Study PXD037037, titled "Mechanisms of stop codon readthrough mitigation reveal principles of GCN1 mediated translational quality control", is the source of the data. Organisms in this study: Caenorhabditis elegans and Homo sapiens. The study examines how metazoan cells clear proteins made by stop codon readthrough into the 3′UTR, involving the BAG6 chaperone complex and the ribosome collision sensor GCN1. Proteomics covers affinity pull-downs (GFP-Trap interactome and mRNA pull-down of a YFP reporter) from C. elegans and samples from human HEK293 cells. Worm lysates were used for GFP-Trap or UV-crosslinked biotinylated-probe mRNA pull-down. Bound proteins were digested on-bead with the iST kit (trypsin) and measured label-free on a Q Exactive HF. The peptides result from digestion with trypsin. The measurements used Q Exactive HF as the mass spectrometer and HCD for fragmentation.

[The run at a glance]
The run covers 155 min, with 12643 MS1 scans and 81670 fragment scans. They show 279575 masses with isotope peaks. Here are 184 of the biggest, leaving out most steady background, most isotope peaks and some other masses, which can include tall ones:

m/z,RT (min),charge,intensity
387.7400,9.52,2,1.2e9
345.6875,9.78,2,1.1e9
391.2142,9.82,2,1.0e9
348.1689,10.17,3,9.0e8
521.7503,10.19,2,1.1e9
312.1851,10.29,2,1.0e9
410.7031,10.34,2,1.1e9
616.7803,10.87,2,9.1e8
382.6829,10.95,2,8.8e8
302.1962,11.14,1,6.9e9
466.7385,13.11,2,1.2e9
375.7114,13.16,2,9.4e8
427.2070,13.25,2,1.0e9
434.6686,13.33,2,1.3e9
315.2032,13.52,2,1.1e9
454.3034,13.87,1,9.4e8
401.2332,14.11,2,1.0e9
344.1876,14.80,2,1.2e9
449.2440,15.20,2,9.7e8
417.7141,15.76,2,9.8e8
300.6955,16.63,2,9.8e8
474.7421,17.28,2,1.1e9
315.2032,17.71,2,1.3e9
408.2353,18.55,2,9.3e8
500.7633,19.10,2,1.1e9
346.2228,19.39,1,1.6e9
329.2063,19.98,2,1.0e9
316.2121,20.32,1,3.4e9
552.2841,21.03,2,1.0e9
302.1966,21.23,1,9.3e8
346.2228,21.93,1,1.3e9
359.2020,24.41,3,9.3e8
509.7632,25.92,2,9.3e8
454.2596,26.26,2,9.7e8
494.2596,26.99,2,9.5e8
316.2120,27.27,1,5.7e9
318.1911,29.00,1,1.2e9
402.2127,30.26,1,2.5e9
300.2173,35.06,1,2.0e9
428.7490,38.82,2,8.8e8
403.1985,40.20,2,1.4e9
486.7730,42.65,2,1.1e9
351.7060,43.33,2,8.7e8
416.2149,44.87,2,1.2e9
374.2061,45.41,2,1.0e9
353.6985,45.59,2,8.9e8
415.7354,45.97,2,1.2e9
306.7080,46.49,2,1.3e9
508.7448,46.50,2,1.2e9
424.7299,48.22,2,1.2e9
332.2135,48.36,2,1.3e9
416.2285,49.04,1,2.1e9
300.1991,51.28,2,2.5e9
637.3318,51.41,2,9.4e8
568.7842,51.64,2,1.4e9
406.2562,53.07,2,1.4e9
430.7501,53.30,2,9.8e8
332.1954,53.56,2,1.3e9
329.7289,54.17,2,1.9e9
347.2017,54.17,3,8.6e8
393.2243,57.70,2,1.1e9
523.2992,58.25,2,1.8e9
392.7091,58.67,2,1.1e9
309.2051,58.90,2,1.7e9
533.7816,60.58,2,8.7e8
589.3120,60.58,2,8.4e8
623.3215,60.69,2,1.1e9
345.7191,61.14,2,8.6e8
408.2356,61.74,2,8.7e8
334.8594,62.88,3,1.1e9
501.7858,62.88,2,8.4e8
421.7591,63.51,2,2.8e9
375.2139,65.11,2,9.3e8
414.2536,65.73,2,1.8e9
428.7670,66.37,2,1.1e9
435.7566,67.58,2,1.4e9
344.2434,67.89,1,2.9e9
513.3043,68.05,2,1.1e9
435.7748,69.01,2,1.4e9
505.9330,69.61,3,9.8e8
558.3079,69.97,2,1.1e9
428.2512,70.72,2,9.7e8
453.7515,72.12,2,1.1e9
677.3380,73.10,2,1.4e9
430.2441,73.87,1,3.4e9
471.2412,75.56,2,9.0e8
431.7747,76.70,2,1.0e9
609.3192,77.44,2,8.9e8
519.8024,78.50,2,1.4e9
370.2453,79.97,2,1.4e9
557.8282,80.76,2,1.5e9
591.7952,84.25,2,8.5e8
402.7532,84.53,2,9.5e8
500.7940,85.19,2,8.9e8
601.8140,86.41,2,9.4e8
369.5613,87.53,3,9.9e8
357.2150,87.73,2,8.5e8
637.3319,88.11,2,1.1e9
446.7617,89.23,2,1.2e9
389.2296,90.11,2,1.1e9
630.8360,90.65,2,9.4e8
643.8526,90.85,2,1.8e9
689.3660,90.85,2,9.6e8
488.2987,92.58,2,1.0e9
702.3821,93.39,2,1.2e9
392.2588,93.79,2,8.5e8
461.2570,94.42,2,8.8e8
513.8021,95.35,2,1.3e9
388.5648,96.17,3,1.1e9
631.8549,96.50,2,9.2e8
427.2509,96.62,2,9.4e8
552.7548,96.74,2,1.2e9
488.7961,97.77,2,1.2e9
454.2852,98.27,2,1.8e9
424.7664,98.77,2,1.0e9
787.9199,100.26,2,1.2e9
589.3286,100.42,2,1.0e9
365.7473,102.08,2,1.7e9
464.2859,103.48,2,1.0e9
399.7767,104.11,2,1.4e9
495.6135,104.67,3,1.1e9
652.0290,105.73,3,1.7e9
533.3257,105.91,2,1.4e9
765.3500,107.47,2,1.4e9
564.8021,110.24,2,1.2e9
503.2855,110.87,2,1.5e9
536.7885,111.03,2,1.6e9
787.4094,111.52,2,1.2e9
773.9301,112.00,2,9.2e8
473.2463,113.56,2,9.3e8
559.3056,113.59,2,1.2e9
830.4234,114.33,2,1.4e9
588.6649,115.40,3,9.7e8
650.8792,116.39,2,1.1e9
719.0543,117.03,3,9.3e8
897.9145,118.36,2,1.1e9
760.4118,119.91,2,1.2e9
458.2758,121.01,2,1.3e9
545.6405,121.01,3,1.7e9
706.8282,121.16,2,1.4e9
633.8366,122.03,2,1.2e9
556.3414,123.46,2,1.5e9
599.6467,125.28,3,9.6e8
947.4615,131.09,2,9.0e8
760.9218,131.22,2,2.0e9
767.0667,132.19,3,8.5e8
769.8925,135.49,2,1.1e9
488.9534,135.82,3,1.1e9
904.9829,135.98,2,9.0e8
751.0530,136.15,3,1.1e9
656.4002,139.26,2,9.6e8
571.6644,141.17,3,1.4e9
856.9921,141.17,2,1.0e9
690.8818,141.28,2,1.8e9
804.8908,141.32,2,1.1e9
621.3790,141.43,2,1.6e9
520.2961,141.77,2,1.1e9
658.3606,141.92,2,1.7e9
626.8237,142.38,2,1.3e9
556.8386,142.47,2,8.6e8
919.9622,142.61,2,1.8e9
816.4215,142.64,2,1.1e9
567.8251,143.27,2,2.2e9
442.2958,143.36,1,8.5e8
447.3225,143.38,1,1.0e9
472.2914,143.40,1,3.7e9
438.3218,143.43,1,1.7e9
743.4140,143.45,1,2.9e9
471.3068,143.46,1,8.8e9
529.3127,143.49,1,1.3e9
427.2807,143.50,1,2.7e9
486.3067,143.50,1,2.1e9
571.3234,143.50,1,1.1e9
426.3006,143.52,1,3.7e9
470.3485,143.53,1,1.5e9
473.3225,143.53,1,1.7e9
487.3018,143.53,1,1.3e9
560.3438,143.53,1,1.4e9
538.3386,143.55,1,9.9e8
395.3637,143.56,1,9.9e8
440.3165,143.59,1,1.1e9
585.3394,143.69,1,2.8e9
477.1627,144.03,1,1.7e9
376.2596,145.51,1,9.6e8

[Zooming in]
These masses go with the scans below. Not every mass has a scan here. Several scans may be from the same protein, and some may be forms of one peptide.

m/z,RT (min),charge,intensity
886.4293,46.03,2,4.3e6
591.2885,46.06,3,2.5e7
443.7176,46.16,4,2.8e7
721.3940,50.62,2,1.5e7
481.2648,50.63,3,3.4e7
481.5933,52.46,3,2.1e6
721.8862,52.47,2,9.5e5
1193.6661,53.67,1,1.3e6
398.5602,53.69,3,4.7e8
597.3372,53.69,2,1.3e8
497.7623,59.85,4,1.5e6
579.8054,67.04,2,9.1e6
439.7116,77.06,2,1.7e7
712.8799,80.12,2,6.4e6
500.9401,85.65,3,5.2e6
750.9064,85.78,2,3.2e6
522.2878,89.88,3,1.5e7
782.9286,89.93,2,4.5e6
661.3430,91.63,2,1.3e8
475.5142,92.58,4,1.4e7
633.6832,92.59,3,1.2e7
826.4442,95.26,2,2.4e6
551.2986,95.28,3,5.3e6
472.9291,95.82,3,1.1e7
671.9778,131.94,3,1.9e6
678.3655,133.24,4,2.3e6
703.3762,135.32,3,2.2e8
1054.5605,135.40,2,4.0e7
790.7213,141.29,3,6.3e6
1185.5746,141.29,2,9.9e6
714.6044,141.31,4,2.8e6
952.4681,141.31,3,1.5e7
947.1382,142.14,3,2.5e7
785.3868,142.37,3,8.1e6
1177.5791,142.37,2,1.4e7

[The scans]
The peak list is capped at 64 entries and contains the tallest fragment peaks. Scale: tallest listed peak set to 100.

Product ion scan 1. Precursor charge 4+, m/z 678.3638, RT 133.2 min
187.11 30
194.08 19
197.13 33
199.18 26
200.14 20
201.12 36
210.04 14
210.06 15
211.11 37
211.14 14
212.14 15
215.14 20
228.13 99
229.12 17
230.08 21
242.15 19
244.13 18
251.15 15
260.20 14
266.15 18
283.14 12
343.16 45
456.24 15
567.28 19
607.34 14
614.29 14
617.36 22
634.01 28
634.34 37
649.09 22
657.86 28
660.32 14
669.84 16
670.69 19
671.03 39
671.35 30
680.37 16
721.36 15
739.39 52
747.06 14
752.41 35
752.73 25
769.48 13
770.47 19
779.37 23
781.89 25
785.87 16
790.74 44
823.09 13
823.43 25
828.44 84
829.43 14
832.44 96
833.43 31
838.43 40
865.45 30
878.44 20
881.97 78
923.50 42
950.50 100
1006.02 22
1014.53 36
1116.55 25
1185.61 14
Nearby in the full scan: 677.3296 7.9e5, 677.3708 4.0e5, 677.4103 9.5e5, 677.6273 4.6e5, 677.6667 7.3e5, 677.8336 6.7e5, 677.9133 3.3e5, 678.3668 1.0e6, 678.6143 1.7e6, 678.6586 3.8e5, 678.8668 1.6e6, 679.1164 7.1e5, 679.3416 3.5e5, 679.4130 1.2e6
Sequences that fit:
* VQLDNLQHVK(+58.01)YTLAQQLEEARR [75%]
From: Paramyosin (unc-15, P10567), if the peptide is right
Explained peaks: 266.15 is y4^2+, 607.34 is y10^2+, 657.86 is y11^2+, 739.39 is y12^2+, 832.44 is y13^2+, 881.97 is y14^2+, 950.50 is y15^2+, 634.01 is y15^3+, 1014.53 is y16^2+, 752.41 is y18^3+, 1185.61 is y19^2+, 790.74 is y19^3+, 828.44 is y20^3+, 228.13 is b2, 456.24 is b4, 823.43 is y13-H2O^2+, 1006.02 is y16-NH3^2+, 211.11 is b2-NH3, 200.14 is a2, 197.13 is internal TL-H2O, 201.12 is internal LD-CO, 215.14 is internal TL, 229.12 is internal LD, 230.08 is internal DN, 242.15 is internal QL, 343.16 is internal LDN, 634.34 is y15^3+ iso1

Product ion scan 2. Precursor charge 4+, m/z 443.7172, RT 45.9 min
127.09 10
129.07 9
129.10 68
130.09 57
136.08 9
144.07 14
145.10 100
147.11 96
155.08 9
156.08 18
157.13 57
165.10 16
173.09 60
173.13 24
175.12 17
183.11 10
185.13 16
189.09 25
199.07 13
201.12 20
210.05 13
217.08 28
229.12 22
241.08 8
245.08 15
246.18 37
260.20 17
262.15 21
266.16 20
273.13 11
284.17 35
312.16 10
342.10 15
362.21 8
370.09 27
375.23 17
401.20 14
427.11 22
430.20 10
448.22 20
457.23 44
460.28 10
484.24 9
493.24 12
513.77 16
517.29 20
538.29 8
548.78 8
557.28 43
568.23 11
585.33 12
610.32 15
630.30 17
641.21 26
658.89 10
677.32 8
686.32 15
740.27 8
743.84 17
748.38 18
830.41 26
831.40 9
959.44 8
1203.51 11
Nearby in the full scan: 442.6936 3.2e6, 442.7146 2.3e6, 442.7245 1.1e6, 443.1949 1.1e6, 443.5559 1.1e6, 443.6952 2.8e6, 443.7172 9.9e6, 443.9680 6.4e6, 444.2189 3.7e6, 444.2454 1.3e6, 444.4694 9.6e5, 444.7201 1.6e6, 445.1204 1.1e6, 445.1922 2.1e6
Sequences that fit:
* TALDEESIARSDAEHK [99%]
From: Paramyosin (unc-15, P10567)
Explained peaks: 147.11 is y1, 284.17 is y2, 457.23 is y8^2+, 513.77 is y9^2+, 557.28 is y10^2+, 743.84 is y13^2+, 173.09 is b2, 401.20 is b4, 129.10 is y1-H2O, 130.09 is y1-NH3, 266.16 is y2-H2O, 448.22 is y8-H2O^2+, 548.78 is y10-NH3^2+, 677.32 is y12-H2O^2+, 155.08 is b2-H2O, 145.10 is a2, 430.20 is internal ARSD

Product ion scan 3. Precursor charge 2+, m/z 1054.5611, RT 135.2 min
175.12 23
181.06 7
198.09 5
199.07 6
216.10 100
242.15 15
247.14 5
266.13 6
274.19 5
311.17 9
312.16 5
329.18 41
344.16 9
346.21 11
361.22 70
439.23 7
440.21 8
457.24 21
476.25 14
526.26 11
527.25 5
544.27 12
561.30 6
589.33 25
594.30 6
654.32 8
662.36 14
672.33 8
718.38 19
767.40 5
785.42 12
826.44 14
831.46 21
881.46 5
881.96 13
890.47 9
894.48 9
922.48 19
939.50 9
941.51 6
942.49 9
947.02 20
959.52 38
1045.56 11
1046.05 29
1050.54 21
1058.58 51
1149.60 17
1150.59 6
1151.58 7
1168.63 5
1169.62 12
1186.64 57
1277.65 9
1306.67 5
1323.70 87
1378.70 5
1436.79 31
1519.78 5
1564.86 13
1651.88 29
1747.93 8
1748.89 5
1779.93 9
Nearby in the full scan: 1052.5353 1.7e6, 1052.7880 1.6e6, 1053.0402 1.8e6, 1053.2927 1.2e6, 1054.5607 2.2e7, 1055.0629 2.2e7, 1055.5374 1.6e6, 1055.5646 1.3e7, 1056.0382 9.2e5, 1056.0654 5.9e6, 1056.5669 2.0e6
Sequences that fit:
* SQLQSQLHQVQLELDSVR [99%]
From: Paramyosin (unc-15, P10567)
Explained peaks: 175.12 is y1, 274.19 is y2, 361.22 is y3, 476.25 is y4, 589.33 is y5, 718.38 is y6, 831.46 is y7, 959.52 is y8, 1058.58 is y9, 1186.64 is y10, 1323.70 is y11, 662.36 is y11^2+, 1436.79 is y12, 1564.86 is y13, 1651.88 is y14, 826.44 is y14^2+, 1779.93 is y15, 890.47 is y15^2+, 947.02 is y16^2+, 216.10 is b2, 329.18 is b3, 457.24 is b4, 544.27 is b5, 672.33 is b6, 785.42 is b7, 922.48 is b8, 1050.54 is b9, 1149.60 is b10, 1277.65 is b11, 1519.78 is b13, 941.51 is y8-H2O, 942.49 is y8-NH3, 1168.63 is y10-H2O, 1169.62 is y10-NH3, 1306.67 is y11-NH3, 881.46 is y15-H2O^2+, 881.96 is y15-NH3^2+, 198.09 is b2-H2O, 199.07 is b2-NH3, 311.17 is b3-H2O, 312.16 is b3-NH3, 439.23 is b4-H2O, 440.21 is b4-NH3, 526.26 is b5-H2O, 527.25 is b5-NH3, 654.32 is b6-H2O, 767.40 is b7-H2O, 894.48 is a8, 1045.56 is p-H2O^2+, 1046.05 is p-NH3^2+, 242.15 is internal QL, 266.13 is internal HQ, 344.16 is internal QSQ

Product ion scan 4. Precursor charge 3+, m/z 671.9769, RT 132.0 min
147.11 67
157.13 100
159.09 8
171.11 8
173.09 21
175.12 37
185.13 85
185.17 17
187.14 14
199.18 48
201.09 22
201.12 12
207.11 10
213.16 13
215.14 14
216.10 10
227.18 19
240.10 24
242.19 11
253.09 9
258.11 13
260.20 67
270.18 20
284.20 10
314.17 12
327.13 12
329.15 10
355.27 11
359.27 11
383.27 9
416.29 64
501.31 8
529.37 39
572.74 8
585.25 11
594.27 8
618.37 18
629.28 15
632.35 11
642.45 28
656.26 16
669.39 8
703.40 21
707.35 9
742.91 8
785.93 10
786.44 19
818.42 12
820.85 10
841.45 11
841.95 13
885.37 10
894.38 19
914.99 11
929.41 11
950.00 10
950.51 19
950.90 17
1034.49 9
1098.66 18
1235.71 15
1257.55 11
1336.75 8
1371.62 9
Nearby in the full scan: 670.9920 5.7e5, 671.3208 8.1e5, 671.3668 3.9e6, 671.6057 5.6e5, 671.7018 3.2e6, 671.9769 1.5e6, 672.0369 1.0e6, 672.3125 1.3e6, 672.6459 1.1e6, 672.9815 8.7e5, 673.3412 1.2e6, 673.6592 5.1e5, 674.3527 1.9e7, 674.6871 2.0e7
Sequences that fit:
* LLEESQLESEDAMNVLR with a calcium ion in place of two protons (+37.947 Da) (unlocalised) [90%]
From: Paramyosin (unc-15, P10567)
Explained peaks: 175.12 is y1, 501.31 is y4, 632.35 is y5, 703.40 is y6, 818.42 is y7, 1034.49 is y9, 894.38 is y15^2+, 950.90 is y16^2+, 227.18 is b2, 820.85 is y14-H2O^2+, 885.37 is y15-H2O^2+, 199.18 is a2

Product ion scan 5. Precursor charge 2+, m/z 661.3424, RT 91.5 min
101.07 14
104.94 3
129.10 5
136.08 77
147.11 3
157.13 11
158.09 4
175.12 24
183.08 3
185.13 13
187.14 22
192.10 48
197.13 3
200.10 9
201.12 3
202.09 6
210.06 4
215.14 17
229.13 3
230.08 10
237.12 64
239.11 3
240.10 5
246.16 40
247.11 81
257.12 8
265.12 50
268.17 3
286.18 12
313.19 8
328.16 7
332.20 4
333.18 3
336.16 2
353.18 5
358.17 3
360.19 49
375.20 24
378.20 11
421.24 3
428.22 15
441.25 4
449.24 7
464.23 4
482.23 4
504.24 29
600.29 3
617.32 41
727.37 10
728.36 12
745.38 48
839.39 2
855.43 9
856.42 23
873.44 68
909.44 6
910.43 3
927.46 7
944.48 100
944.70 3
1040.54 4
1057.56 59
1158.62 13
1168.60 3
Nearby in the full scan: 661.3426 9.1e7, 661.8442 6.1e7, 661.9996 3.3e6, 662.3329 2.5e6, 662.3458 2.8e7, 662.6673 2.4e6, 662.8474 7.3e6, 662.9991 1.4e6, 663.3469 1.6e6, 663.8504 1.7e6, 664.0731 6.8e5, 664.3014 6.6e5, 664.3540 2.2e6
Sequences that fit:
* YTLAQQLEEAR [99%]
From: Paramyosin (unc-15, P10567)
Explained peaks: 175.12 is y1, 246.16 is y2, 375.20 is y3, 504.24 is y4, 617.32 is y5, 745.38 is y6, 873.44 is y7, 944.48 is y8, 1057.56 is y9, 1158.62 is y10, 265.12 is b2, 378.20 is b3, 449.24 is b4, 158.09 is y1-NH3, 229.13 is y2-NH3, 358.17 is y3-NH3, 600.29 is y5-NH3, 727.37 is y6-H2O, 728.36 is y6-NH3, 855.43 is y7-H2O, 856.42 is y7-NH3, 428.22 is y7-H2O^2+, 927.46 is y8-NH3, 464.23 is y8-NH3^2+, 1040.54 is y9-NH3, 247.11 is b2-H2O, 360.19 is b3-H2O, 237.12 is a2, 421.24 is a4, 157.13 is internal LA-CO, 185.13 is internal LA, 187.14 is internal TL-CO, 197.13 is internal TL-H2O, 200.10 is internal AQ, 215.14 is internal TL, 257.12 is internal QQ, 268.17 is internal TLA-H2O, 286.18 is internal TLA, 313.19 is internal LAQ, 328.16 is internal AQQ, 441.25 is internal LAQQ, 101.07 is imm. Q, 136.08 is imm. Y

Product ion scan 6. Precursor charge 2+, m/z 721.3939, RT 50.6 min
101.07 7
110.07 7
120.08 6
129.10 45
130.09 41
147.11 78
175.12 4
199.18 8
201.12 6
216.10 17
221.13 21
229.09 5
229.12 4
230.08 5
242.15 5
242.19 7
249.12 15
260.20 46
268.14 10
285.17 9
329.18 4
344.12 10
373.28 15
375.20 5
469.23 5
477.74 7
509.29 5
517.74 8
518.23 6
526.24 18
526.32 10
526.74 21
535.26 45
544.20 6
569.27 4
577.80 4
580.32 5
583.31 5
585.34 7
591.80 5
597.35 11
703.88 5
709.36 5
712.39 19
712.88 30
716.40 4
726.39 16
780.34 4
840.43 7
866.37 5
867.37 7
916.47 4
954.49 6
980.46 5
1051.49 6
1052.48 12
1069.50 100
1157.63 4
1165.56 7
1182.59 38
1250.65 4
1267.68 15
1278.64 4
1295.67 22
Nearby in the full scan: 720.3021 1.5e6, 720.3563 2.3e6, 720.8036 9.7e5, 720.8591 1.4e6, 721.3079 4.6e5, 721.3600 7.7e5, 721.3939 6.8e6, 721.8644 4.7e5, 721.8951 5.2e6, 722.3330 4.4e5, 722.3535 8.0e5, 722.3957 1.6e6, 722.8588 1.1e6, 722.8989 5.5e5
Sequences that fit:
* QRLQAENNDLLK [99%]
From: Paramyosin (unc-15, P10567)
Explained peaks: 147.11 is y1, 260.20 is y2, 373.28 is y3, 716.40 is y6, 916.47 is y8, 1157.63 is y10, 285.17 is b2, 526.32 is b4, 597.35 is b5, 726.39 is b6, 840.43 is b7, 954.49 is b8, 477.74 is b8^2+, 1069.50 is b9, 535.26 is b9^2+, 1182.59 is b10, 591.80 is b10^2+, 1295.67 is b11, 129.10 is y1-H2O, 130.09 is y1-NH3, 242.19 is y2-H2O, 268.14 is b2-NH3, 509.29 is b4-NH3, 580.32 is b5-NH3, 709.36 is b6-NH3, 469.23 is b8-NH3^2+, 1051.49 is b9-H2O, 1052.48 is b9-NH3, 526.74 is b9-NH3^2+, 1165.56 is b10-NH3, 1278.64 is b11-NH3, 101.07 is a1, 1267.68 is a11, 712.39 is p-H2O^2+, 712.88 is p-NH3^2+, 201.12 is internal DL-CO, 229.09 is internal NN, 229.12 is internal DL, 230.08 is internal ND, 242.15 is internal LQ, 344.12 is internal NND

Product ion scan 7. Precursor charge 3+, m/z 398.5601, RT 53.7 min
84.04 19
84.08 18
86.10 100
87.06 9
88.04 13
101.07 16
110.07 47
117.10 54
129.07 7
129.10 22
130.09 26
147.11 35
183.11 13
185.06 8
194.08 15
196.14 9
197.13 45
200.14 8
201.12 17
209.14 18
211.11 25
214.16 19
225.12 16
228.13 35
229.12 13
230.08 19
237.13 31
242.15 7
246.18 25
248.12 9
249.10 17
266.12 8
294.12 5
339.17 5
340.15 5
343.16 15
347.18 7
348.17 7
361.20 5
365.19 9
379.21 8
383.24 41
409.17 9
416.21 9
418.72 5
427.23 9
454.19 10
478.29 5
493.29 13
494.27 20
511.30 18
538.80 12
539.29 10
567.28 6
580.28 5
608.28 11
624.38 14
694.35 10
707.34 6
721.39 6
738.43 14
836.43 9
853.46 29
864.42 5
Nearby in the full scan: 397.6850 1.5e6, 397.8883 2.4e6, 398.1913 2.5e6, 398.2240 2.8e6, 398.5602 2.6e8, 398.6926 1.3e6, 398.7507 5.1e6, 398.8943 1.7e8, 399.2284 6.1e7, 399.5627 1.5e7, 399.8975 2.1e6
Sequences that fit:
* VQLDNLQHVK [99%]
From: Paramyosin (unc-15, P10567)
Explained peaks: 147.11 is y1, 246.18 is y2, 383.24 is y3, 511.30 is y4, 624.38 is y5, 738.43 is y6, 853.46 is y7, 427.23 is y7^2+, 228.13 is b2, 129.10 is y1-H2O, 130.09 is y1-NH3, 493.29 is y4-H2O, 494.27 is y4-NH3, 361.20 is y6-NH3^2+, 836.43 is y7-NH3, 418.72 is y7-NH3^2+, 538.80 is y9-H2O^2+, 539.29 is y9-NH3^2+, 211.11 is b2-NH3, 200.14 is a2, 201.12 is internal LD-CO, 209.14 is internal HV-CO, 214.16 is internal QL-CO, 229.12 is internal LD, 230.08 is internal DN, 237.13 is internal HV, 242.15 is internal QL, 266.12 is internal QH, 343.16 is internal LDN, 365.19 is internal QHV, 379.21 is internal LQH, 84.04 is imm. Q-NH3, 84.08 is imm. K-NH3, 86.10 is imm. L/I, 87.06 is imm. N, 88.04 is imm. D, 101.07 is imm. Q, 110.07 is imm. H

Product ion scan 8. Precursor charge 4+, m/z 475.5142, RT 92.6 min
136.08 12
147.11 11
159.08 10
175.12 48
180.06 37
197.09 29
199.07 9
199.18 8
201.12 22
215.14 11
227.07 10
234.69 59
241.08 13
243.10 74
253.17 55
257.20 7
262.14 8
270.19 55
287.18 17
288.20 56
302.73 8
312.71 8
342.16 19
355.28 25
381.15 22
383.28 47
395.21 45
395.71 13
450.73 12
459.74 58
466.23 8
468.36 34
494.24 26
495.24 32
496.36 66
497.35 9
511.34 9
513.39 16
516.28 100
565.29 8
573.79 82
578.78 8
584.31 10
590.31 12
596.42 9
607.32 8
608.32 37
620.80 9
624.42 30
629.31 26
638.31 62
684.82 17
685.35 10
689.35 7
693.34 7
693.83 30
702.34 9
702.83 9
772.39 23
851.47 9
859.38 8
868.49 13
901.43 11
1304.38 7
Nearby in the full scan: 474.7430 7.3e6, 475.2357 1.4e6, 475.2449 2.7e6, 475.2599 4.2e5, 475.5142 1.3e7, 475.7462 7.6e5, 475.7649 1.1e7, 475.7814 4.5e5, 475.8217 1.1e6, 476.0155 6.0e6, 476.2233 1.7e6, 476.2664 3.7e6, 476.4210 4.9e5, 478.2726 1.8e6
Sequences that fit:
* IRLLQEDLESERELR [99%]
From: Paramyosin (unc-15, P10567)
Explained peaks: 175.12 is y1, 288.20 is y2, 287.18 is y4^2+, 395.21 is y6^2+, 459.74 is y7^2+, 516.28 is y8^2+, 573.79 is y9^2+, 638.31 is y10^2+, 702.34 is y11^2+, 270.19 is b2, 383.28 is b3, 496.36 is b4, 624.42 is b5, 312.71 is b5^2+, 868.49 is b7, 772.39 is y6-NH3, 901.43 is y7-NH3, 450.73 is y7-H2O^2+, 629.31 is y10-H2O^2+, 693.34 is y11-H2O^2+, 693.83 is y11-NH3^2+, 253.17 is b2-NH3, 355.28 is a3, 468.36 is a4, 596.42 is a5, 511.34 is internal RLLQ, 702.83 is y11^2+ iso1

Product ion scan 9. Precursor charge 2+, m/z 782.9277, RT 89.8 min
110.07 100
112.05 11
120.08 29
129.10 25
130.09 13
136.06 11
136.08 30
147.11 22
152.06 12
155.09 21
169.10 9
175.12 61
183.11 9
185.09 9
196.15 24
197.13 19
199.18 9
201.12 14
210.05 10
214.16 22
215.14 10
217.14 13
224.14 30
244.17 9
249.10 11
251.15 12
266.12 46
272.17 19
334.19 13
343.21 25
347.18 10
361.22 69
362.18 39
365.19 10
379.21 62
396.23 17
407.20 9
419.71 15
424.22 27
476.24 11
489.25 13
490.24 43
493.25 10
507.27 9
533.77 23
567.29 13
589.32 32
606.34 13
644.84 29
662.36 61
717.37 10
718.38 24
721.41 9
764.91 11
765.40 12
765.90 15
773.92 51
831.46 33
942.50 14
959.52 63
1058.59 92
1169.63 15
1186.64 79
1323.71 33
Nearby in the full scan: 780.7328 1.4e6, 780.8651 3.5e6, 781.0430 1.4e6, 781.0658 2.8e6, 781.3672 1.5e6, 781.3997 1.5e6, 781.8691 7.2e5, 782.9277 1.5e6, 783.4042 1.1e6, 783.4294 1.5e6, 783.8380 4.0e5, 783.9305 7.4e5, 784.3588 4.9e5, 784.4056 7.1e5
Against scan 3, this peptide measures about 543.27 Da lighter. The peaks in common include that scan's y5, y6, y7, y8, y9, y10, y11 and y11^2+. Moved by the same mass: scan 3's b8 to 379.21 (b3 here), b9 to 507.27 (b4 here), b10 to 606.34 (b5 here).
Sequences that fit:
* QLHQVQLELDSVR [99%]
From: Paramyosin (unc-15, P10567)
Explained peaks: 175.12 is y1, 361.22 is y3, 476.24 is y4, 589.32 is y5, 718.38 is y6, 831.46 is y7, 959.52 is y8, 1058.59 is y9, 1186.64 is y10, 1323.71 is y11, 662.36 is y11^2+, 379.21 is b3, 507.27 is b4, 606.34 is b5, 343.21 is y3-H2O, 942.50 is y8-NH3, 1169.63 is y10-NH3, 224.14 is b2-H2O, 362.18 is b3-NH3, 489.25 is b4-H2O, 490.24 is b4-NH3, 717.37 is b6-NH3, 214.16 is a2, 773.92 is p-H2O^2+, 251.15 is internal LH, 266.12 is internal HQ, 365.19 is internal HQV, 493.25 is internal HQVQ, 110.07 is imm. H

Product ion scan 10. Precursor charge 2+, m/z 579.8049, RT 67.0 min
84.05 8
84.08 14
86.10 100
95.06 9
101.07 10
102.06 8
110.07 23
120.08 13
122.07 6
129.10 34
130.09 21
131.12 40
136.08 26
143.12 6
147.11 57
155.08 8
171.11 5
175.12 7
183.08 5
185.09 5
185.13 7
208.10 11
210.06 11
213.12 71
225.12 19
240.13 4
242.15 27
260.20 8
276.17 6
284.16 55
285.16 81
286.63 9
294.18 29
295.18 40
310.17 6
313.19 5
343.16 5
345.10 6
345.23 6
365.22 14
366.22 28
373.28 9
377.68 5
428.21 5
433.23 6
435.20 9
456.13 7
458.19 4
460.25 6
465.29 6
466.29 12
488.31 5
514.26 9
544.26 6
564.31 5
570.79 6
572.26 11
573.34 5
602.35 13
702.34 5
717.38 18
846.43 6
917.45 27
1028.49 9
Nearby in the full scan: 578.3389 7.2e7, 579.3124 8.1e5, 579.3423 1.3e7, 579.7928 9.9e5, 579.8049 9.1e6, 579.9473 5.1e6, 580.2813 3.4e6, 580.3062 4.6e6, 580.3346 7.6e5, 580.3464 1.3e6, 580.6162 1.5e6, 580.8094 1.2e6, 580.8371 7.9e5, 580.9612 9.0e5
Against scan 6, the neutral mass is about 283.18 Da lighter. The peaks in common include scan 6's y1, y2 and y3.
Sequences that fit:
* LQAEN(+0.98)NDLLK [95%]
From: Paramyosin (unc-15, P10567)
Explained peaks: 147.11 is y1, 260.20 is y2, 373.28 is y3, 488.31 is y4, 602.35 is y5, 717.38 is y6, 846.43 is y7, 917.45 is y8, 242.15 is b2, 313.19 is b3, 129.10 is y1-H2O, 130.09 is y1-NH3, 1028.49 is y9-NH3, 514.26 is y9-H2O^2+, 225.12 is b2-NH3, 343.16 is internal NDL, 345.10 is internal N(+0.98)ND, 84.05 is imm. E-H2O, 84.08 is imm. K-NH3, 86.10 is imm. L/I, 101.07 is imm. Q, 102.06 is imm. E

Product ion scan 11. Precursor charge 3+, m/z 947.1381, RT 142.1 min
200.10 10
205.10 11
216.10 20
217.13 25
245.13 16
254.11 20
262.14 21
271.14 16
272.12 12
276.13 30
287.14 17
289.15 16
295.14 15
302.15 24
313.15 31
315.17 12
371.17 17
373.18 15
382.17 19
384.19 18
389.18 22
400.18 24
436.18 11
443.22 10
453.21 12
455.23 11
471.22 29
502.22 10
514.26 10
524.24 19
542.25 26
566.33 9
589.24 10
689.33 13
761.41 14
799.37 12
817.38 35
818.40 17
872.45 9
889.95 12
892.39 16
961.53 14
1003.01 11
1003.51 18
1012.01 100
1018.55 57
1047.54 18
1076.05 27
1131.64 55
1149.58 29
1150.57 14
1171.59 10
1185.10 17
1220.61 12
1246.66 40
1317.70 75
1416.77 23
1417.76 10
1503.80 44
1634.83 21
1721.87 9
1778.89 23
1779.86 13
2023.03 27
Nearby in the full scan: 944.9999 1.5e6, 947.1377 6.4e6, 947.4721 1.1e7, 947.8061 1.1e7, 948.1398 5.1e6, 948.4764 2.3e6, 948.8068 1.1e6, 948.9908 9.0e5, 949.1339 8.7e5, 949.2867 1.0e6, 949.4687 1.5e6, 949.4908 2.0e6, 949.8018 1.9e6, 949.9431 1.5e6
Sequences that fit:
* SPSQAAFGAPFGSMSVADLGSLTRLEDK [99%]
From: Paramyosin (unc-15, P10567)
Explained peaks: 262.14 is y2, 761.41 is y6, 961.53 is y8, 1018.55 is y9, 1131.64 is y10, 566.33 is y10^2+, 1246.66 is y11, 1317.70 is y12, 1416.77 is y13, 1503.80 is y14, 1634.83 is y15, 1721.87 is y16, 1778.89 is y17, 889.95 is y17^2+, 2023.03 is y19, 1012.01 is y19^2+, 1047.54 is y20^2+, 1076.05 is y21^2+, 1149.58 is y22^2+, 1185.10 is y23^2+, 1220.61 is y24^2+, 272.12 is b3, 400.18 is b4, 471.22 is b5, 542.25 is b6, 689.33 is b7, 817.38 is b9, 1003.01 is y19-H2O^2+, 1003.51 is y19-NH3^2+, 254.11 is b3-H2O, 382.17 is b4-H2O, 453.21 is b5-H2O, 524.24 is b6-H2O, 799.37 is b9-H2O, 443.22 is a5, 514.26 is a6, 200.10 is internal QA, 205.10 is internal FG, 216.10 is internal SQ, 217.13 is internal PF-CO, 245.13 is internal PF, 271.14 is internal QAA, 276.13 is internal AFG, 287.14 is internal SQA, 295.14 is internal PSQ-H2O, 302.15 is internal PFG, 313.15 is internal PSQ, 384.19 is internal PSQA, 389.18 is internal PFGS, 455.23 is internal PSQAA

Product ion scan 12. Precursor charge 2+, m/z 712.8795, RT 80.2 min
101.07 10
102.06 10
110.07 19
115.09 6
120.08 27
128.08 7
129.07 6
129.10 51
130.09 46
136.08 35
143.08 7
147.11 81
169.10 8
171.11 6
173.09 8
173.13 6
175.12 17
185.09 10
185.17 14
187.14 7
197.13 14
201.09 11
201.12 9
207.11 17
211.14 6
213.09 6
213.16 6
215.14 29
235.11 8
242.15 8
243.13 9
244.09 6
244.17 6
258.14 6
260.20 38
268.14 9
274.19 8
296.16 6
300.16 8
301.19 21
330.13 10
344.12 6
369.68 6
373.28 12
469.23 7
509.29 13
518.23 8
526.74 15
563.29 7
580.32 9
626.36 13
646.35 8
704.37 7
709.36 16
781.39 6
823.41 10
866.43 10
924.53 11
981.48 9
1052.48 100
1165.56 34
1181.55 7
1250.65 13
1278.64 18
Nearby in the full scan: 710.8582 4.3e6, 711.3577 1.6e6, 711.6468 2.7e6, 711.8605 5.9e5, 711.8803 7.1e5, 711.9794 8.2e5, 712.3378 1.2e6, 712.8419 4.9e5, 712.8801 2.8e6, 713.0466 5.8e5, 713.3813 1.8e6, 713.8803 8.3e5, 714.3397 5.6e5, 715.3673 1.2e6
Against scan 6, the neutral mass is about 17.03 Da lighter. Shared peaks include scan 6's y1, y2 and y3. Shifted by that mass: that scan's b2 to 268.14, b4 to 509.29, b5 to 580.32, b6 to 709.36, b7 to 823.41.
Sequences that fit:
* (-17.03)-QRLQAENNDLLK [99%]
From: Paramyosin (unc-15, P10567)
Explained peaks: 147.11 is y1, 260.20 is y2, 373.28 is y3, 268.14 is b2, 509.29 is b4, 580.32 is b5, 709.36 is b6, 823.41 is b7, 469.23 is b8^2+, 1052.48 is b9, 526.74 is b9^2+, 1165.56 is b10, 1278.64 is b11, 129.10 is y1-H2O, 130.09 is y1-NH3, 563.29 is b5-NH3, 518.23 is b9-NH3^2+, 1250.65 is a11, 704.37 is p-NH3^2+, 173.09 is internal AE-CO, 201.09 is internal AE, 242.15 is internal LQ, 244.09 is internal EN, 344.12 is internal NND, 101.07 is imm. Q, 102.06 is imm. E

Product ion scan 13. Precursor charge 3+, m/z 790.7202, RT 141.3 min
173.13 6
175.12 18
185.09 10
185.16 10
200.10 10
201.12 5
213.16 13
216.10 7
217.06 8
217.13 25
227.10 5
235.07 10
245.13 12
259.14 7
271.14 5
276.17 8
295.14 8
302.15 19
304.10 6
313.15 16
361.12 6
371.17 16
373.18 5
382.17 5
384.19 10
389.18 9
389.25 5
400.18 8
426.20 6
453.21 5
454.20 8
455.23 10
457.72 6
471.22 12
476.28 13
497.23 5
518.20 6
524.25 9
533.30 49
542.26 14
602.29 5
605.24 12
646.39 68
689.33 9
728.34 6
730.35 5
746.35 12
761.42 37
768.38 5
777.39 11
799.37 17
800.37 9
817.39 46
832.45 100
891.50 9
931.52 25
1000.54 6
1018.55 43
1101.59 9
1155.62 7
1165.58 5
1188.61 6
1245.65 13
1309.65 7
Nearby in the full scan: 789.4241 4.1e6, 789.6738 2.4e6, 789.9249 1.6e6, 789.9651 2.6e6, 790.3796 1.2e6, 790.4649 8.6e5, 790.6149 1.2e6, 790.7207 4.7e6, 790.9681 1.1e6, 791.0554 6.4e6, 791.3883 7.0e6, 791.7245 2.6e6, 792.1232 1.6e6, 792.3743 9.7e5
Compared with scan 11, this peptide measures about 469.25 Da lighter. Shared peaks include that scan's b4, b5, b6, b7 and b9. Shifted by that mass, divided by the ion's charge: that scan's y17 to 1309.65 (y13 here), y19^2+ to 777.39 (y15^2+ here).
Sequences that fit:
* SPSQAAFGAPFGSM(+15.99)SVADLGSLTR [98%]
From: Paramyosin (unc-15, P10567)
Explained peaks: 175.12 is y1, 276.17 is y2, 389.25 is y3, 476.28 is y4, 533.30 is y5, 646.39 is y6, 761.42 is y7, 832.45 is y8, 931.52 is y9, 1018.55 is y10, 1309.65 is y13, 777.39 is y15^2+, 185.09 is b2, 400.18 is b4, 471.22 is b5, 542.26 is b6, 689.33 is b7, 746.35 is b8, 817.39 is b9, 259.14 is y2-NH3, 1000.54 is y10-H2O, 1101.59 is y11-CH4SO, 1245.65 is y13-CH4SO, 768.38 is y15-H2O^2+, 382.17 is b4-H2O, 453.21 is b5-H2O, 524.25 is b6-H2O, 728.34 is b8-H2O, 799.37 is b9-H2O, 173.13 is internal SL-CO, 200.10 is internal QA, 201.12 is internal SL, 216.10 is internal SQ, 217.06 is internal SM(+15.99)-H2O, 217.13 is internal PF-CO, 235.07 is internal SM(+15.99), 245.13 is internal PF, 271.14 is internal QAA, 295.14 is internal PSQ-H2O, 302.15 is internal PFG, 313.15 is internal PSQ, 384.19 is internal PSQA, 389.18 is internal PFGS, 455.23 is internal PSQAA, 602.29 is internal PSQAAF

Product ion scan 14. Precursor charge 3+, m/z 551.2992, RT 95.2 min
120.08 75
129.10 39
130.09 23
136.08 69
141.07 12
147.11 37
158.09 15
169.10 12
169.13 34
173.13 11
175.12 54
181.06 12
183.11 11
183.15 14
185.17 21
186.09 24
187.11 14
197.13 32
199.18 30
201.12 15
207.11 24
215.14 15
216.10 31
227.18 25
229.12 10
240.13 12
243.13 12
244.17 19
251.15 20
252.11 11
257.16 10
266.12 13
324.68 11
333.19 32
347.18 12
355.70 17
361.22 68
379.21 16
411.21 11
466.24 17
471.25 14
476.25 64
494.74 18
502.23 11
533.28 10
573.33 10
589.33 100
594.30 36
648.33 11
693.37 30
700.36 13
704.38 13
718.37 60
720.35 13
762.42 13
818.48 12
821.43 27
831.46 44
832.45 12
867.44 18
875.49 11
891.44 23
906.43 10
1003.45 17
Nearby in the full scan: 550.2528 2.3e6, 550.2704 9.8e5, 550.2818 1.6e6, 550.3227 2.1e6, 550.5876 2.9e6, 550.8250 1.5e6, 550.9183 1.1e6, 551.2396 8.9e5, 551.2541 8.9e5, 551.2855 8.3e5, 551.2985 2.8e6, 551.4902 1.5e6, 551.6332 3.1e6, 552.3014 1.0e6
Against scan 9, this peptide measures about 87.03 Da heavier. The peaks in common include scan 9's y1, y3, y4, y5, y6 and y7. Shifted by that mass: that scan's b3 to 466.24 (b4 here), b4 to 594.30 (b5 here), b5 to 693.37 (b6 here).
Sequences that fit:
* SQLHQVQLELDSVR [99%]
From: Paramyosin (unc-15, P10567)
Explained peaks: 175.12 is y1, 361.22 is y3, 476.25 is y4, 589.33 is y5, 718.37 is y6, 831.46 is y7, 216.10 is b2, 466.24 is b4, 594.30 is b5, 693.37 is b6, 347.18 is b6^2+, 821.43 is b7, 411.21 is b7^2+, 158.09 is y1-NH3, 257.16 is y2-NH3, 700.36 is y6-H2O, 471.25 is y8-H2O^2+, 379.21 is internal QLH

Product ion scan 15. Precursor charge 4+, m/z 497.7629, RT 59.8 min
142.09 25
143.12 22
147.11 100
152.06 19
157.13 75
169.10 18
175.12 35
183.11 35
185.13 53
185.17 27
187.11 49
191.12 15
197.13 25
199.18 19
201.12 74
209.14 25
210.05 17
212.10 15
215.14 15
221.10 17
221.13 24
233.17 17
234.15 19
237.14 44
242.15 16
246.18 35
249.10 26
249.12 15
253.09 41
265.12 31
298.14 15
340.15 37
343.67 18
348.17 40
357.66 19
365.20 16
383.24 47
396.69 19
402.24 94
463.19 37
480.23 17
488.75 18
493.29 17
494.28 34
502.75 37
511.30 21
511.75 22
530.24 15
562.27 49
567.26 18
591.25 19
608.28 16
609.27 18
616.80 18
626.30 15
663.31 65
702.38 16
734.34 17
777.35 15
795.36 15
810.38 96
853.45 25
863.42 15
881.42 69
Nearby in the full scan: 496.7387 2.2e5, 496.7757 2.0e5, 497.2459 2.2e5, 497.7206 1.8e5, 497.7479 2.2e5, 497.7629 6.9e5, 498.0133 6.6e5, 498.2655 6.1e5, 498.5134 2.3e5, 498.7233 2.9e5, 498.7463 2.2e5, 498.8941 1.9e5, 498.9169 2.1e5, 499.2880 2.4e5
Relative to scan 7, this peptide measures about 794.36 Da heavier. The peaks in common include that scan's y1, y2, y3, y4 and y7.
Sequences that fit:
* EVHDQK(+58.01)VQLDNLQHVK [75%]
From: Paramyosin (unc-15, P10567), if the peptide is right
Explained peaks: 147.11 is y1, 246.18 is y2, 383.24 is y3, 511.30 is y4, 853.45 is y7, 609.27 is b5, 795.36 is b6, 511.75 is b8^2+, 493.29 is y4-H2O, 348.17 is b3-H2O, 463.19 is b4-H2O, 591.25 is b5-H2O, 777.35 is b6-H2O, 502.75 is b8-H2O^2+, 616.80 is b10-H2O^2+, 863.42 is b14-NH3^2+, 201.12 is a2, 365.20 is internal QHV

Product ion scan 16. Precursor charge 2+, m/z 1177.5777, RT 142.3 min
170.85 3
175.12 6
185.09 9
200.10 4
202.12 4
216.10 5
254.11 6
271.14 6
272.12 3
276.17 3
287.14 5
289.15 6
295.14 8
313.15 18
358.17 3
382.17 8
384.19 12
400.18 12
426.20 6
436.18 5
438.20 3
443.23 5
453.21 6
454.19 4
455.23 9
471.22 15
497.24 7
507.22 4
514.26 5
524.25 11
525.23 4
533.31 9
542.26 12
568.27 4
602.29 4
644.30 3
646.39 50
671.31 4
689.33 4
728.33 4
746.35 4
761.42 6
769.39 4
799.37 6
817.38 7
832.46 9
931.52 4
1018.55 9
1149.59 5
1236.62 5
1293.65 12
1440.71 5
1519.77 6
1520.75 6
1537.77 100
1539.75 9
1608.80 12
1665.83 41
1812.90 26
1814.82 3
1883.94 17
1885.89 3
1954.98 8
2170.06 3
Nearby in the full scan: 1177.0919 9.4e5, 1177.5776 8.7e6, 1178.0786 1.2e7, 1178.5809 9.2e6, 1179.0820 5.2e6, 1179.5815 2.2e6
Relative to scan 13, the neutral mass is about 16.00 Da lighter. Recurring here: that scan's y1, y2, y5, y6, y7, y8, y9 and y10. Moved by the same mass, divided by the ion's charge: that scan's y13 to 1293.65, y15^2+ to 769.39.
Sequences that fit:
* SPSQAAFGAPFGSMSVADLGSLTR [99%]
From: Paramyosin (unc-15, P10567)
Explained peaks: 175.12 is y1, 276.17 is y2, 533.31 is y5, 646.39 is y6, 761.42 is y7, 832.46 is y8, 931.52 is y9, 1018.55 is y10, 1149.59 is y11, 1236.62 is y12, 1293.65 is y13, 1440.71 is y14, 1537.77 is y15, 769.39 is y15^2+, 1608.80 is y16, 1665.83 is y17, 1812.90 is y18, 1883.94 is y19, 1954.98 is y20, 2170.06 is y22, 185.09 is b2, 272.12 is b3, 400.18 is b4, 471.22 is b5, 542.26 is b6, 689.33 is b7, 746.35 is b8, 817.38 is b9, 1519.77 is y15-H2O, 1520.75 is y15-NH3, 254.11 is b3-H2O, 382.17 is b4-H2O, 453.21 is b5-H2O, 454.19 is b5-NH3, 524.25 is b6-H2O, 525.23 is b6-NH3, 671.31 is b7-H2O, 728.33 is b8-H2O, 799.37 is b9-H2O, 443.23 is a5, 514.26 is a6, 200.10 is internal QA, 216.10 is internal SQ, 271.14 is internal QAA, 287.14 is internal SQA, 295.14 is internal PSQ-H2O, 313.15 is internal PSQ, 358.17 is internal SQAA, 384.19 is internal PSQA, 455.23 is internal PSQAA, 602.29 is internal PSQAAF

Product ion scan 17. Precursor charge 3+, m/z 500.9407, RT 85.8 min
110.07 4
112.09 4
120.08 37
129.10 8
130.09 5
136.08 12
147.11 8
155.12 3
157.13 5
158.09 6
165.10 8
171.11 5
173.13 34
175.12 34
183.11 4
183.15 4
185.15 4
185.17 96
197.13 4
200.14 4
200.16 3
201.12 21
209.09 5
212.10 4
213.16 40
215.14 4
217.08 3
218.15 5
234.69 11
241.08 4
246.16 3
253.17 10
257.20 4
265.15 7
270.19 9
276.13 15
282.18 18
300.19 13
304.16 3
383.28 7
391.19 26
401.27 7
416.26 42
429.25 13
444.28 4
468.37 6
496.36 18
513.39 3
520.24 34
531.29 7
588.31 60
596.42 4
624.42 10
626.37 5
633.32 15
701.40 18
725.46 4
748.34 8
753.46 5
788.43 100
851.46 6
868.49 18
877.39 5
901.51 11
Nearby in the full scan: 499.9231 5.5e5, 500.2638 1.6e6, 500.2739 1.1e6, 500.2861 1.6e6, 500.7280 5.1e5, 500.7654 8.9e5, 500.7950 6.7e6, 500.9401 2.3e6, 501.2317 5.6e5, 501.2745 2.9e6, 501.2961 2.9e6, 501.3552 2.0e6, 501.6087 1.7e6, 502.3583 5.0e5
Relative to scan 8, the neutral mass is about 398.23 Da lighter. Recurring here: scan 8's b2, b3, b4, b5, b7 and y1.
Sequences that fit:
* IRLLQEDLESER [99%]
From: Paramyosin (unc-15, P10567)
Explained peaks: 175.12 is y1, 304.16 is y2, 391.19 is y3, 520.24 is y4, 633.32 is y5, 748.34 is y6, 877.39 is y7, 270.19 is b2, 383.28 is b3, 496.36 is b4, 624.42 is b5, 753.46 is b6, 868.49 is b7, 158.09 is y1-NH3, 253.17 is b2-NH3, 851.46 is b7-NH3, 468.37 is a4, 596.42 is a5, 725.46 is a6, 112.09 is imm. R-NH3
Probably co-isolated: VLSIGDGIAR (2+, m/z 500.79): 213.16 is b2, 246.16 is y2, 300.19 is b3, 416.26 is y4, 531.29 is y5, 588.31 is y6, 701.40 is y7, 788.43 is y8, 901.51 is y9

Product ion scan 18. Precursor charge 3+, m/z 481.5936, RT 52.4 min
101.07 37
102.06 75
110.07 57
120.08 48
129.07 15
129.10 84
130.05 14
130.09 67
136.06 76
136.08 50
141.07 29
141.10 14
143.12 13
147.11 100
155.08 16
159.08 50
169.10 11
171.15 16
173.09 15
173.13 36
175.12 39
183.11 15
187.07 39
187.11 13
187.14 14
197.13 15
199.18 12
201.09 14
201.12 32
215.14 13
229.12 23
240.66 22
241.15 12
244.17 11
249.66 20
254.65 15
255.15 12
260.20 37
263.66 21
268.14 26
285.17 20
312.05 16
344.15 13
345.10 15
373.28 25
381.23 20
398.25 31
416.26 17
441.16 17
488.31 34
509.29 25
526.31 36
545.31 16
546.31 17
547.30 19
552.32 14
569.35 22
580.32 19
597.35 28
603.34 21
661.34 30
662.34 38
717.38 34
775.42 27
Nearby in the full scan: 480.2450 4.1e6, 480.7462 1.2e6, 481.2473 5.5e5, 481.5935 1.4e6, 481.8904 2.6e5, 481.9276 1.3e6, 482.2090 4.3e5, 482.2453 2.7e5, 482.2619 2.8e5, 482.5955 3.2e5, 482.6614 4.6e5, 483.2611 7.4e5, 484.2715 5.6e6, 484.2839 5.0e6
Relative to scan 6, this peptide measures about 0.99 Da heavier. The peaks in common include that scan's b2, b4, b5, y1, y2 and y3. Moved by the same mass: scan 6's y6 to 717.38.
Sequences that fit:
* QRLQAENN(+0.98)DLLK [95%]
From: Paramyosin (unc-15, P10567)
Explained peaks: 147.11 is y1, 260.20 is y2, 373.28 is y3, 187.14 is y3^2+, 488.31 is y4, 603.34 is y5, 717.38 is y6, 285.17 is b2, 398.25 is b3, 526.31 is b4, 263.66 is b4^2+, 597.35 is b5, 129.10 is y1-H2O, 130.09 is y1-NH3, 268.14 is b2-NH3, 381.23 is b3-NH3, 509.29 is b4-NH3, 254.65 is b4-H2O^2+, 255.15 is b4-NH3^2+, 580.32 is b5-NH3, 101.07 is a1, 569.35 is a5, 344.15 is internal N(+0.98)DL, 345.10 is internal NN(+0.98)D, 102.06 is imm. E

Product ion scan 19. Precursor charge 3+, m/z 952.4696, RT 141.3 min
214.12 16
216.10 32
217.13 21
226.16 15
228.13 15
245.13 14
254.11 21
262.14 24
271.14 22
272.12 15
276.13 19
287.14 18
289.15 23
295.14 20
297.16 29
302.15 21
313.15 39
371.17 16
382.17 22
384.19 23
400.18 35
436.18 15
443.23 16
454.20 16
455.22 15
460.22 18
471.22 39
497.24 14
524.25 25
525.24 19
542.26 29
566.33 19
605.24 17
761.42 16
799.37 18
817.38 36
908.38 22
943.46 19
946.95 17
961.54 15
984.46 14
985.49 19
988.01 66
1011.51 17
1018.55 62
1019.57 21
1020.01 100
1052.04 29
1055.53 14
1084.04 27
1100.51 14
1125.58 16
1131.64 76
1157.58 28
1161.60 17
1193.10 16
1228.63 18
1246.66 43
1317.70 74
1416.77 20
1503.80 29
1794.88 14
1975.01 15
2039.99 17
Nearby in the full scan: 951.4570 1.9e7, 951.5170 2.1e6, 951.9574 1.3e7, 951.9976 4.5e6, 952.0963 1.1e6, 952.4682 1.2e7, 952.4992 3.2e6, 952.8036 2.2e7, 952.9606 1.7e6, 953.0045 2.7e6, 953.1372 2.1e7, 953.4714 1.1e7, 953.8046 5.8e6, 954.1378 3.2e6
Against scan 11, this peptide measures about 15.99 Da heavier. Shared peaks include scan 11's y8, y9, y10, y10^2+, y11, y12, y13 and y14. Shifted by that mass, divided by the ion's charge: that scan's y17 to 1794.88, y19^2+ to 1020.01, y20^2+ to 1055.53, y21^2+ to 1084.04, y22^2+ to 1157.58.
Sequences that fit:
* SPSQAAFGAPFGSM(+15.99)SVADLGSLTRLEDK [99%]
From: Paramyosin (unc-15, P10567)
Explained peaks: 262.14 is y2, 761.42 is y6, 961.54 is y8, 1018.55 is y9, 1131.64 is y10, 566.33 is y10^2+, 1246.66 is y11, 1317.70 is y12, 1416.77 is y13, 1503.80 is y14, 1794.88 is y17, 1020.01 is y19^2+, 1055.53 is y20^2+, 1084.04 is y21^2+, 1157.58 is y22^2+, 1193.10 is y23^2+, 272.12 is b3, 400.18 is b4, 471.22 is b5, 542.26 is b6, 817.38 is b9, 1975.01 is y19-CH4SO, 988.01 is y19-CH4SO^2+, 1052.04 is y21-CH4SO^2+, 1125.58 is y22-CH4SO^2+, 254.11 is b3-H2O, 382.17 is b4-H2O, 454.20 is b5-NH3, 524.25 is b6-H2O, 525.24 is b6-NH3, 799.37 is b9-H2O, 1100.51 is b12-H2O, 443.23 is a5, 216.10 is internal SQ, 217.13 is internal PF-CO, 245.13 is internal PF, 271.14 is internal QAA, 276.13 is internal AFG, 287.14 is internal SQA, 295.14 is internal PSQ-H2O, 302.15 is internal PFG, 313.15 is internal PSQ, 384.19 is internal PSQA, 455.22 is internal PSQAA

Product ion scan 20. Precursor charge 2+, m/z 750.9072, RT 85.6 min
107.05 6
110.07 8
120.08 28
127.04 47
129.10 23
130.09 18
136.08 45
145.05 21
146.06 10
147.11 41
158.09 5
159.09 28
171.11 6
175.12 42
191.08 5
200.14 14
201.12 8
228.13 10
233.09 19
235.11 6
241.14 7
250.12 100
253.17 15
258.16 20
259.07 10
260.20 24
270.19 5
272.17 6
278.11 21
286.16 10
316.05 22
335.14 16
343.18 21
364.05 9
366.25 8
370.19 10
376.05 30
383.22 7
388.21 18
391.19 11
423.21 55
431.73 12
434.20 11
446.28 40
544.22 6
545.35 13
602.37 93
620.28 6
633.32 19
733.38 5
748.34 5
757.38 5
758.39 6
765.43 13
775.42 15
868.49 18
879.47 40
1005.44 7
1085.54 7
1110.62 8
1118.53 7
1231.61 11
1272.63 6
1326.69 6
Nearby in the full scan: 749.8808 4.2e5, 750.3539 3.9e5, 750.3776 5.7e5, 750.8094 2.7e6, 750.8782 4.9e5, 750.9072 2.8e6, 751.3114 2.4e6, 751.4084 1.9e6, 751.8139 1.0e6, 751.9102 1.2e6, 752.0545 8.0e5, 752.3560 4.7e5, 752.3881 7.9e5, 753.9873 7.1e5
The same neutral mass as scan 17, in a different charge state and at about the same time. Recurring here: scan 17's b2, b7, y1, y3, y5 and y6.
Sequences that fit:
* IRLLQEDLESER [99%]
From: Paramyosin (unc-15, P10567)
Explained peaks: 175.12 is y1, 391.19 is y3, 633.32 is y5, 748.34 is y6, 1005.44 is y8, 1118.53 is y9, 1231.61 is y10, 270.19 is b2, 868.49 is b7, 1110.62 is b9, 1326.69 is b11, 158.09 is y1-NH3, 286.16 is y2-H2O, 253.17 is b2-NH3, 366.25 is b3-NH3

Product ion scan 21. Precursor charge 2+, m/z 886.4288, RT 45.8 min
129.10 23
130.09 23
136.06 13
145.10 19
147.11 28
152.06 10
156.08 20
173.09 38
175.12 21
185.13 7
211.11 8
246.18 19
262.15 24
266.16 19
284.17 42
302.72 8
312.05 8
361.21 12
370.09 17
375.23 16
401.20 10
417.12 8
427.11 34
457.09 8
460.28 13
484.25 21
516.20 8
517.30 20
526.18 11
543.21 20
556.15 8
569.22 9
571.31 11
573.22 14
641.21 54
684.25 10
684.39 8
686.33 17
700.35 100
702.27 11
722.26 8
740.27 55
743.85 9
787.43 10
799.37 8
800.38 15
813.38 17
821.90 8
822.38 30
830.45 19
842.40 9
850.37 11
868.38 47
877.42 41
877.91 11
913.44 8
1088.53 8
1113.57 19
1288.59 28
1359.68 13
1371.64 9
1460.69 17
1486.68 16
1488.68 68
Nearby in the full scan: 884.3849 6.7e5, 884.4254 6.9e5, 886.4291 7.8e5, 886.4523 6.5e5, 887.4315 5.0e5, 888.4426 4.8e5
Same neutral mass as scan 2, in a different charge state and at about the same time. The peaks in common include that scan's b2, b4, y1, y2 and y13^2+.
Sequences that fit:
* TALDEESIARSDAEHK [99%]
From: Paramyosin (unc-15, P10567)
Explained peaks: 147.11 is y1, 284.17 is y2, 484.25 is y4, 842.40 is y7, 913.44 is y8, 1113.57 is y10, 1371.64 is y12, 686.33 is y12^2+, 1486.68 is y13, 743.85 is y13^2+, 800.38 is y14^2+, 173.09 is b2, 401.20 is b4, 1288.59 is b12, 1488.68 is b14, 813.38 is b15^2+, 129.10 is y1-H2O, 130.09 is y1-NH3, 266.16 is y2-H2O, 145.10 is a2, 1460.69 is a14, 877.42 is p-H2O^2+, 877.91 is p-NH3^2+

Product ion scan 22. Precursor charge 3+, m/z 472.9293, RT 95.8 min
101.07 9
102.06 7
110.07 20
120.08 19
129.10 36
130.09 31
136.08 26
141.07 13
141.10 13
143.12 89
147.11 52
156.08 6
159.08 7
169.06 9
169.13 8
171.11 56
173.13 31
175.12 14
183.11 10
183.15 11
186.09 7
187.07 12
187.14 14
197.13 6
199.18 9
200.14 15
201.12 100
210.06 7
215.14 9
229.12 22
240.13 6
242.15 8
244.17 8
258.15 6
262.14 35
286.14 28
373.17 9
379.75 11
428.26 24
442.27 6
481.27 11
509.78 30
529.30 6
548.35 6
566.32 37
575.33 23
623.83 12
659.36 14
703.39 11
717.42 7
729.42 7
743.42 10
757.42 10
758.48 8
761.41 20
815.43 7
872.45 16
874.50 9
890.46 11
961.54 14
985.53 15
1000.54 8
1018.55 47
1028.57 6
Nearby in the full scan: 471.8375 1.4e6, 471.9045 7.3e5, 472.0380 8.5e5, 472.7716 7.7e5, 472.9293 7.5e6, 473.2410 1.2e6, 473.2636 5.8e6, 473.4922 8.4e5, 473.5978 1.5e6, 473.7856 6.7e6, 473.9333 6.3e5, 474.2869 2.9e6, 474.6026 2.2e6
Against scan 11, this peptide measures about 1422.63 Da lighter. Shared peaks include that scan's y2, y6, y9 and y10^2+.
Sequences that fit:
* VADLGSLTRLEDK [99%]
From: Paramyosin (unc-15, P10567)
Explained peaks: 147.11 is y1, 262.14 is y2, 761.41 is y6, 874.50 is y7, 481.27 is y8^2+, 1018.55 is y9, 509.78 is y9^2+, 566.32 is y10^2+, 623.83 is y11^2+, 659.36 is y12^2+, 171.11 is b2, 286.14 is b3, 129.10 is y1-H2O, 130.09 is y1-NH3, 373.17 is y3-H2O, 1000.54 is y9-H2O, 143.12 is a2, 258.15 is a3, 159.08 is internal AD-CO, 173.13 is internal SL-CO, 183.11 is internal SL-H2O, 187.07 is internal AD, 187.14 is internal LT-CO, 197.13 is internal LT-H2O, 201.12 is internal SL, 215.14 is internal LT, 229.12 is internal DL, 102.06 is imm. E

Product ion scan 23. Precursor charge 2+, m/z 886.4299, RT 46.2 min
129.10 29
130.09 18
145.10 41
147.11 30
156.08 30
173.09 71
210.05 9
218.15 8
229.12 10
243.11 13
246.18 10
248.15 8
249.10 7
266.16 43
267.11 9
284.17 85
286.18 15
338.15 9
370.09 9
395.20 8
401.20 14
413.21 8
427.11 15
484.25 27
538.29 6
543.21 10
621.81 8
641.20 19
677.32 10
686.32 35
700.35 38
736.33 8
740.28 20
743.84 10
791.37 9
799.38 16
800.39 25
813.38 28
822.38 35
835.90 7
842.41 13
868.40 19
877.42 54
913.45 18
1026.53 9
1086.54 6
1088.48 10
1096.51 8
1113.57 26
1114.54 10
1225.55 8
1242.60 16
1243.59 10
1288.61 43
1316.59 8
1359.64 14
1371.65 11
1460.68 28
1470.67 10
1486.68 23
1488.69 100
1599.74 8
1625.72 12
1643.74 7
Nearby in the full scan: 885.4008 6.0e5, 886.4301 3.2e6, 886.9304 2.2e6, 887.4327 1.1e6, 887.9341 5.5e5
Same precursor as scan 21 and at about the same time. Shared peaks include scan 21's y7, y8, y10, y12, y12^2+, y13, y13^2+ and y14^2+.
Sequences that fit:
* TALDEESIARSDAEHK [99%]
From: Paramyosin (unc-15, P10567)
Explained peaks: 147.11 is y1, 284.17 is y2, 413.21 is y3, 484.25 is y4, 842.41 is y7, 913.45 is y8, 1026.53 is y9, 1113.57 is y10, 1242.60 is y11, 621.81 is y11^2+, 1371.65 is y12, 686.32 is y12^2+, 1486.68 is y13, 743.84 is y13^2+, 1599.74 is y14, 800.39 is y14^2+, 835.90 is y15^2+, 173.09 is b2, 286.18 is b3, 401.20 is b4, 1086.54 is b10, 1288.61 is b12, 1359.64 is b13, 1488.69 is b14, 1625.72 is b15, 813.38 is b15^2+, 129.10 is y1-H2O, 130.09 is y1-NH3, 266.16 is y2-H2O, 395.20 is y3-H2O, 677.32 is y12-H2O^2+, 791.37 is y14-H2O^2+, 1470.67 is b14-H2O, 736.33 is b14-NH3^2+, 145.10 is a2, 1460.68 is a14, 877.42 is p-H2O^2+, 229.12 is internal LD, 249.10 is internal EH-H2O, 267.11 is internal EH, 338.15 is internal AEH

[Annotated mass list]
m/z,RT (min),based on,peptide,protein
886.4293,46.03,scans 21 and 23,TALDEESIARSDAEHK,unc-15
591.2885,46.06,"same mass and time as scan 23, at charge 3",TALDEESIARSDAEHK,unc-15
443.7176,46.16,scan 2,TALDEESIARSDAEHK,unc-15
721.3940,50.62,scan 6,QRLQAENNDLLK,unc-15
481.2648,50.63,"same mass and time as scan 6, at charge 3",QRLQAENNDLLK,unc-15
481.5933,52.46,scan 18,QRLQAENN(+0.98)DLLK,unc-15
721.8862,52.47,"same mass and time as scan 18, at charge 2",QRLQAENN(+0.98)DLLK,unc-15
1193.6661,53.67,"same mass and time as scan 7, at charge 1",VQLDNLQHVK,unc-15
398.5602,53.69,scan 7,VQLDNLQHVK,unc-15
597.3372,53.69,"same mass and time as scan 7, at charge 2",VQLDNLQHVK,unc-15
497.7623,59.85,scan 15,EVHDQK(+58.01)VQLDNLQHVK (uncertain),"unc-15, if the peptide is right"
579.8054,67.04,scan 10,LQAEN(+0.98)NDLLK,unc-15
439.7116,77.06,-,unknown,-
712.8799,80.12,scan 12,(-17.03)-QRLQAENNDLLK,unc-15
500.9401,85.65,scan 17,IRLLQEDLESER,unc-15
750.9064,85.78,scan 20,IRLLQEDLESER,unc-15
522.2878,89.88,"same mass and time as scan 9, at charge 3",QLHQVQLELDSVR,unc-15
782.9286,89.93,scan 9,QLHQVQLELDSVR,unc-15
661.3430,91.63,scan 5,YTLAQQLEEAR,unc-15
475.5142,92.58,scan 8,IRLLQEDLESERELR,unc-15
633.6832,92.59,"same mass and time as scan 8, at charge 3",IRLLQEDLESERELR,unc-15
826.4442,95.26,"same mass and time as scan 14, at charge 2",SQLHQVQLELDSVR,unc-15
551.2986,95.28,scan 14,SQLHQVQLELDSVR,unc-15
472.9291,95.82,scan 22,VADLGSLTRLEDK,unc-15
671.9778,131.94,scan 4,LLEESQLESEDAMNVLR with a calcium ion in place of two protons (+37.947 Da); the site is not settled,unc-15
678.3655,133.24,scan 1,VQLDNLQHVK(+58.01)YTLAQQLEEARR (uncertain),"unc-15, if the peptide is right"
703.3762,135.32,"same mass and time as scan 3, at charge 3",SQLQSQLHQVQLELDSVR,unc-15
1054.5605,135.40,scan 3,SQLQSQLHQVQLELDSVR,unc-15
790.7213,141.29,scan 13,SPSQAAFGAPFGSM(+15.99)SVADLGSLTR,unc-15
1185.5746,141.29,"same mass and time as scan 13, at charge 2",SPSQAAFGAPFGSM(+15.99)SVADLGSLTR,unc-15
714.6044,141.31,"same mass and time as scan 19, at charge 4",SPSQAAFGAPFGSM(+15.99)SVADLGSLTRLEDK,unc-15
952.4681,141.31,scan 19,SPSQAAFGAPFGSM(+15.99)SVADLGSLTRLEDK,unc-15
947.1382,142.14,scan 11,SPSQAAFGAPFGSMSVADLGSLTRLEDK,unc-15
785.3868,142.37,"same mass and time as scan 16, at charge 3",SPSQAAFGAPFGSMSVADLGSLTR,unc-15
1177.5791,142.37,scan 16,SPSQAAFGAPFGSMSVADLGSLTR,unc-15

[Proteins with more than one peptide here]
- Scans 2, 3, 4, 5, 6, 7, 8, 9, 10, 11, 12, 13, 14, 16, 17, 18, 19, 20, 21, 22 and 23: 14 peptides of Paramyosin (unc-15, P10567). These scans cover residues 14-56, 104-120, 205-216, 223-243 and 254-287 of its 872 residues. Scans 1 and 15 may belong here too.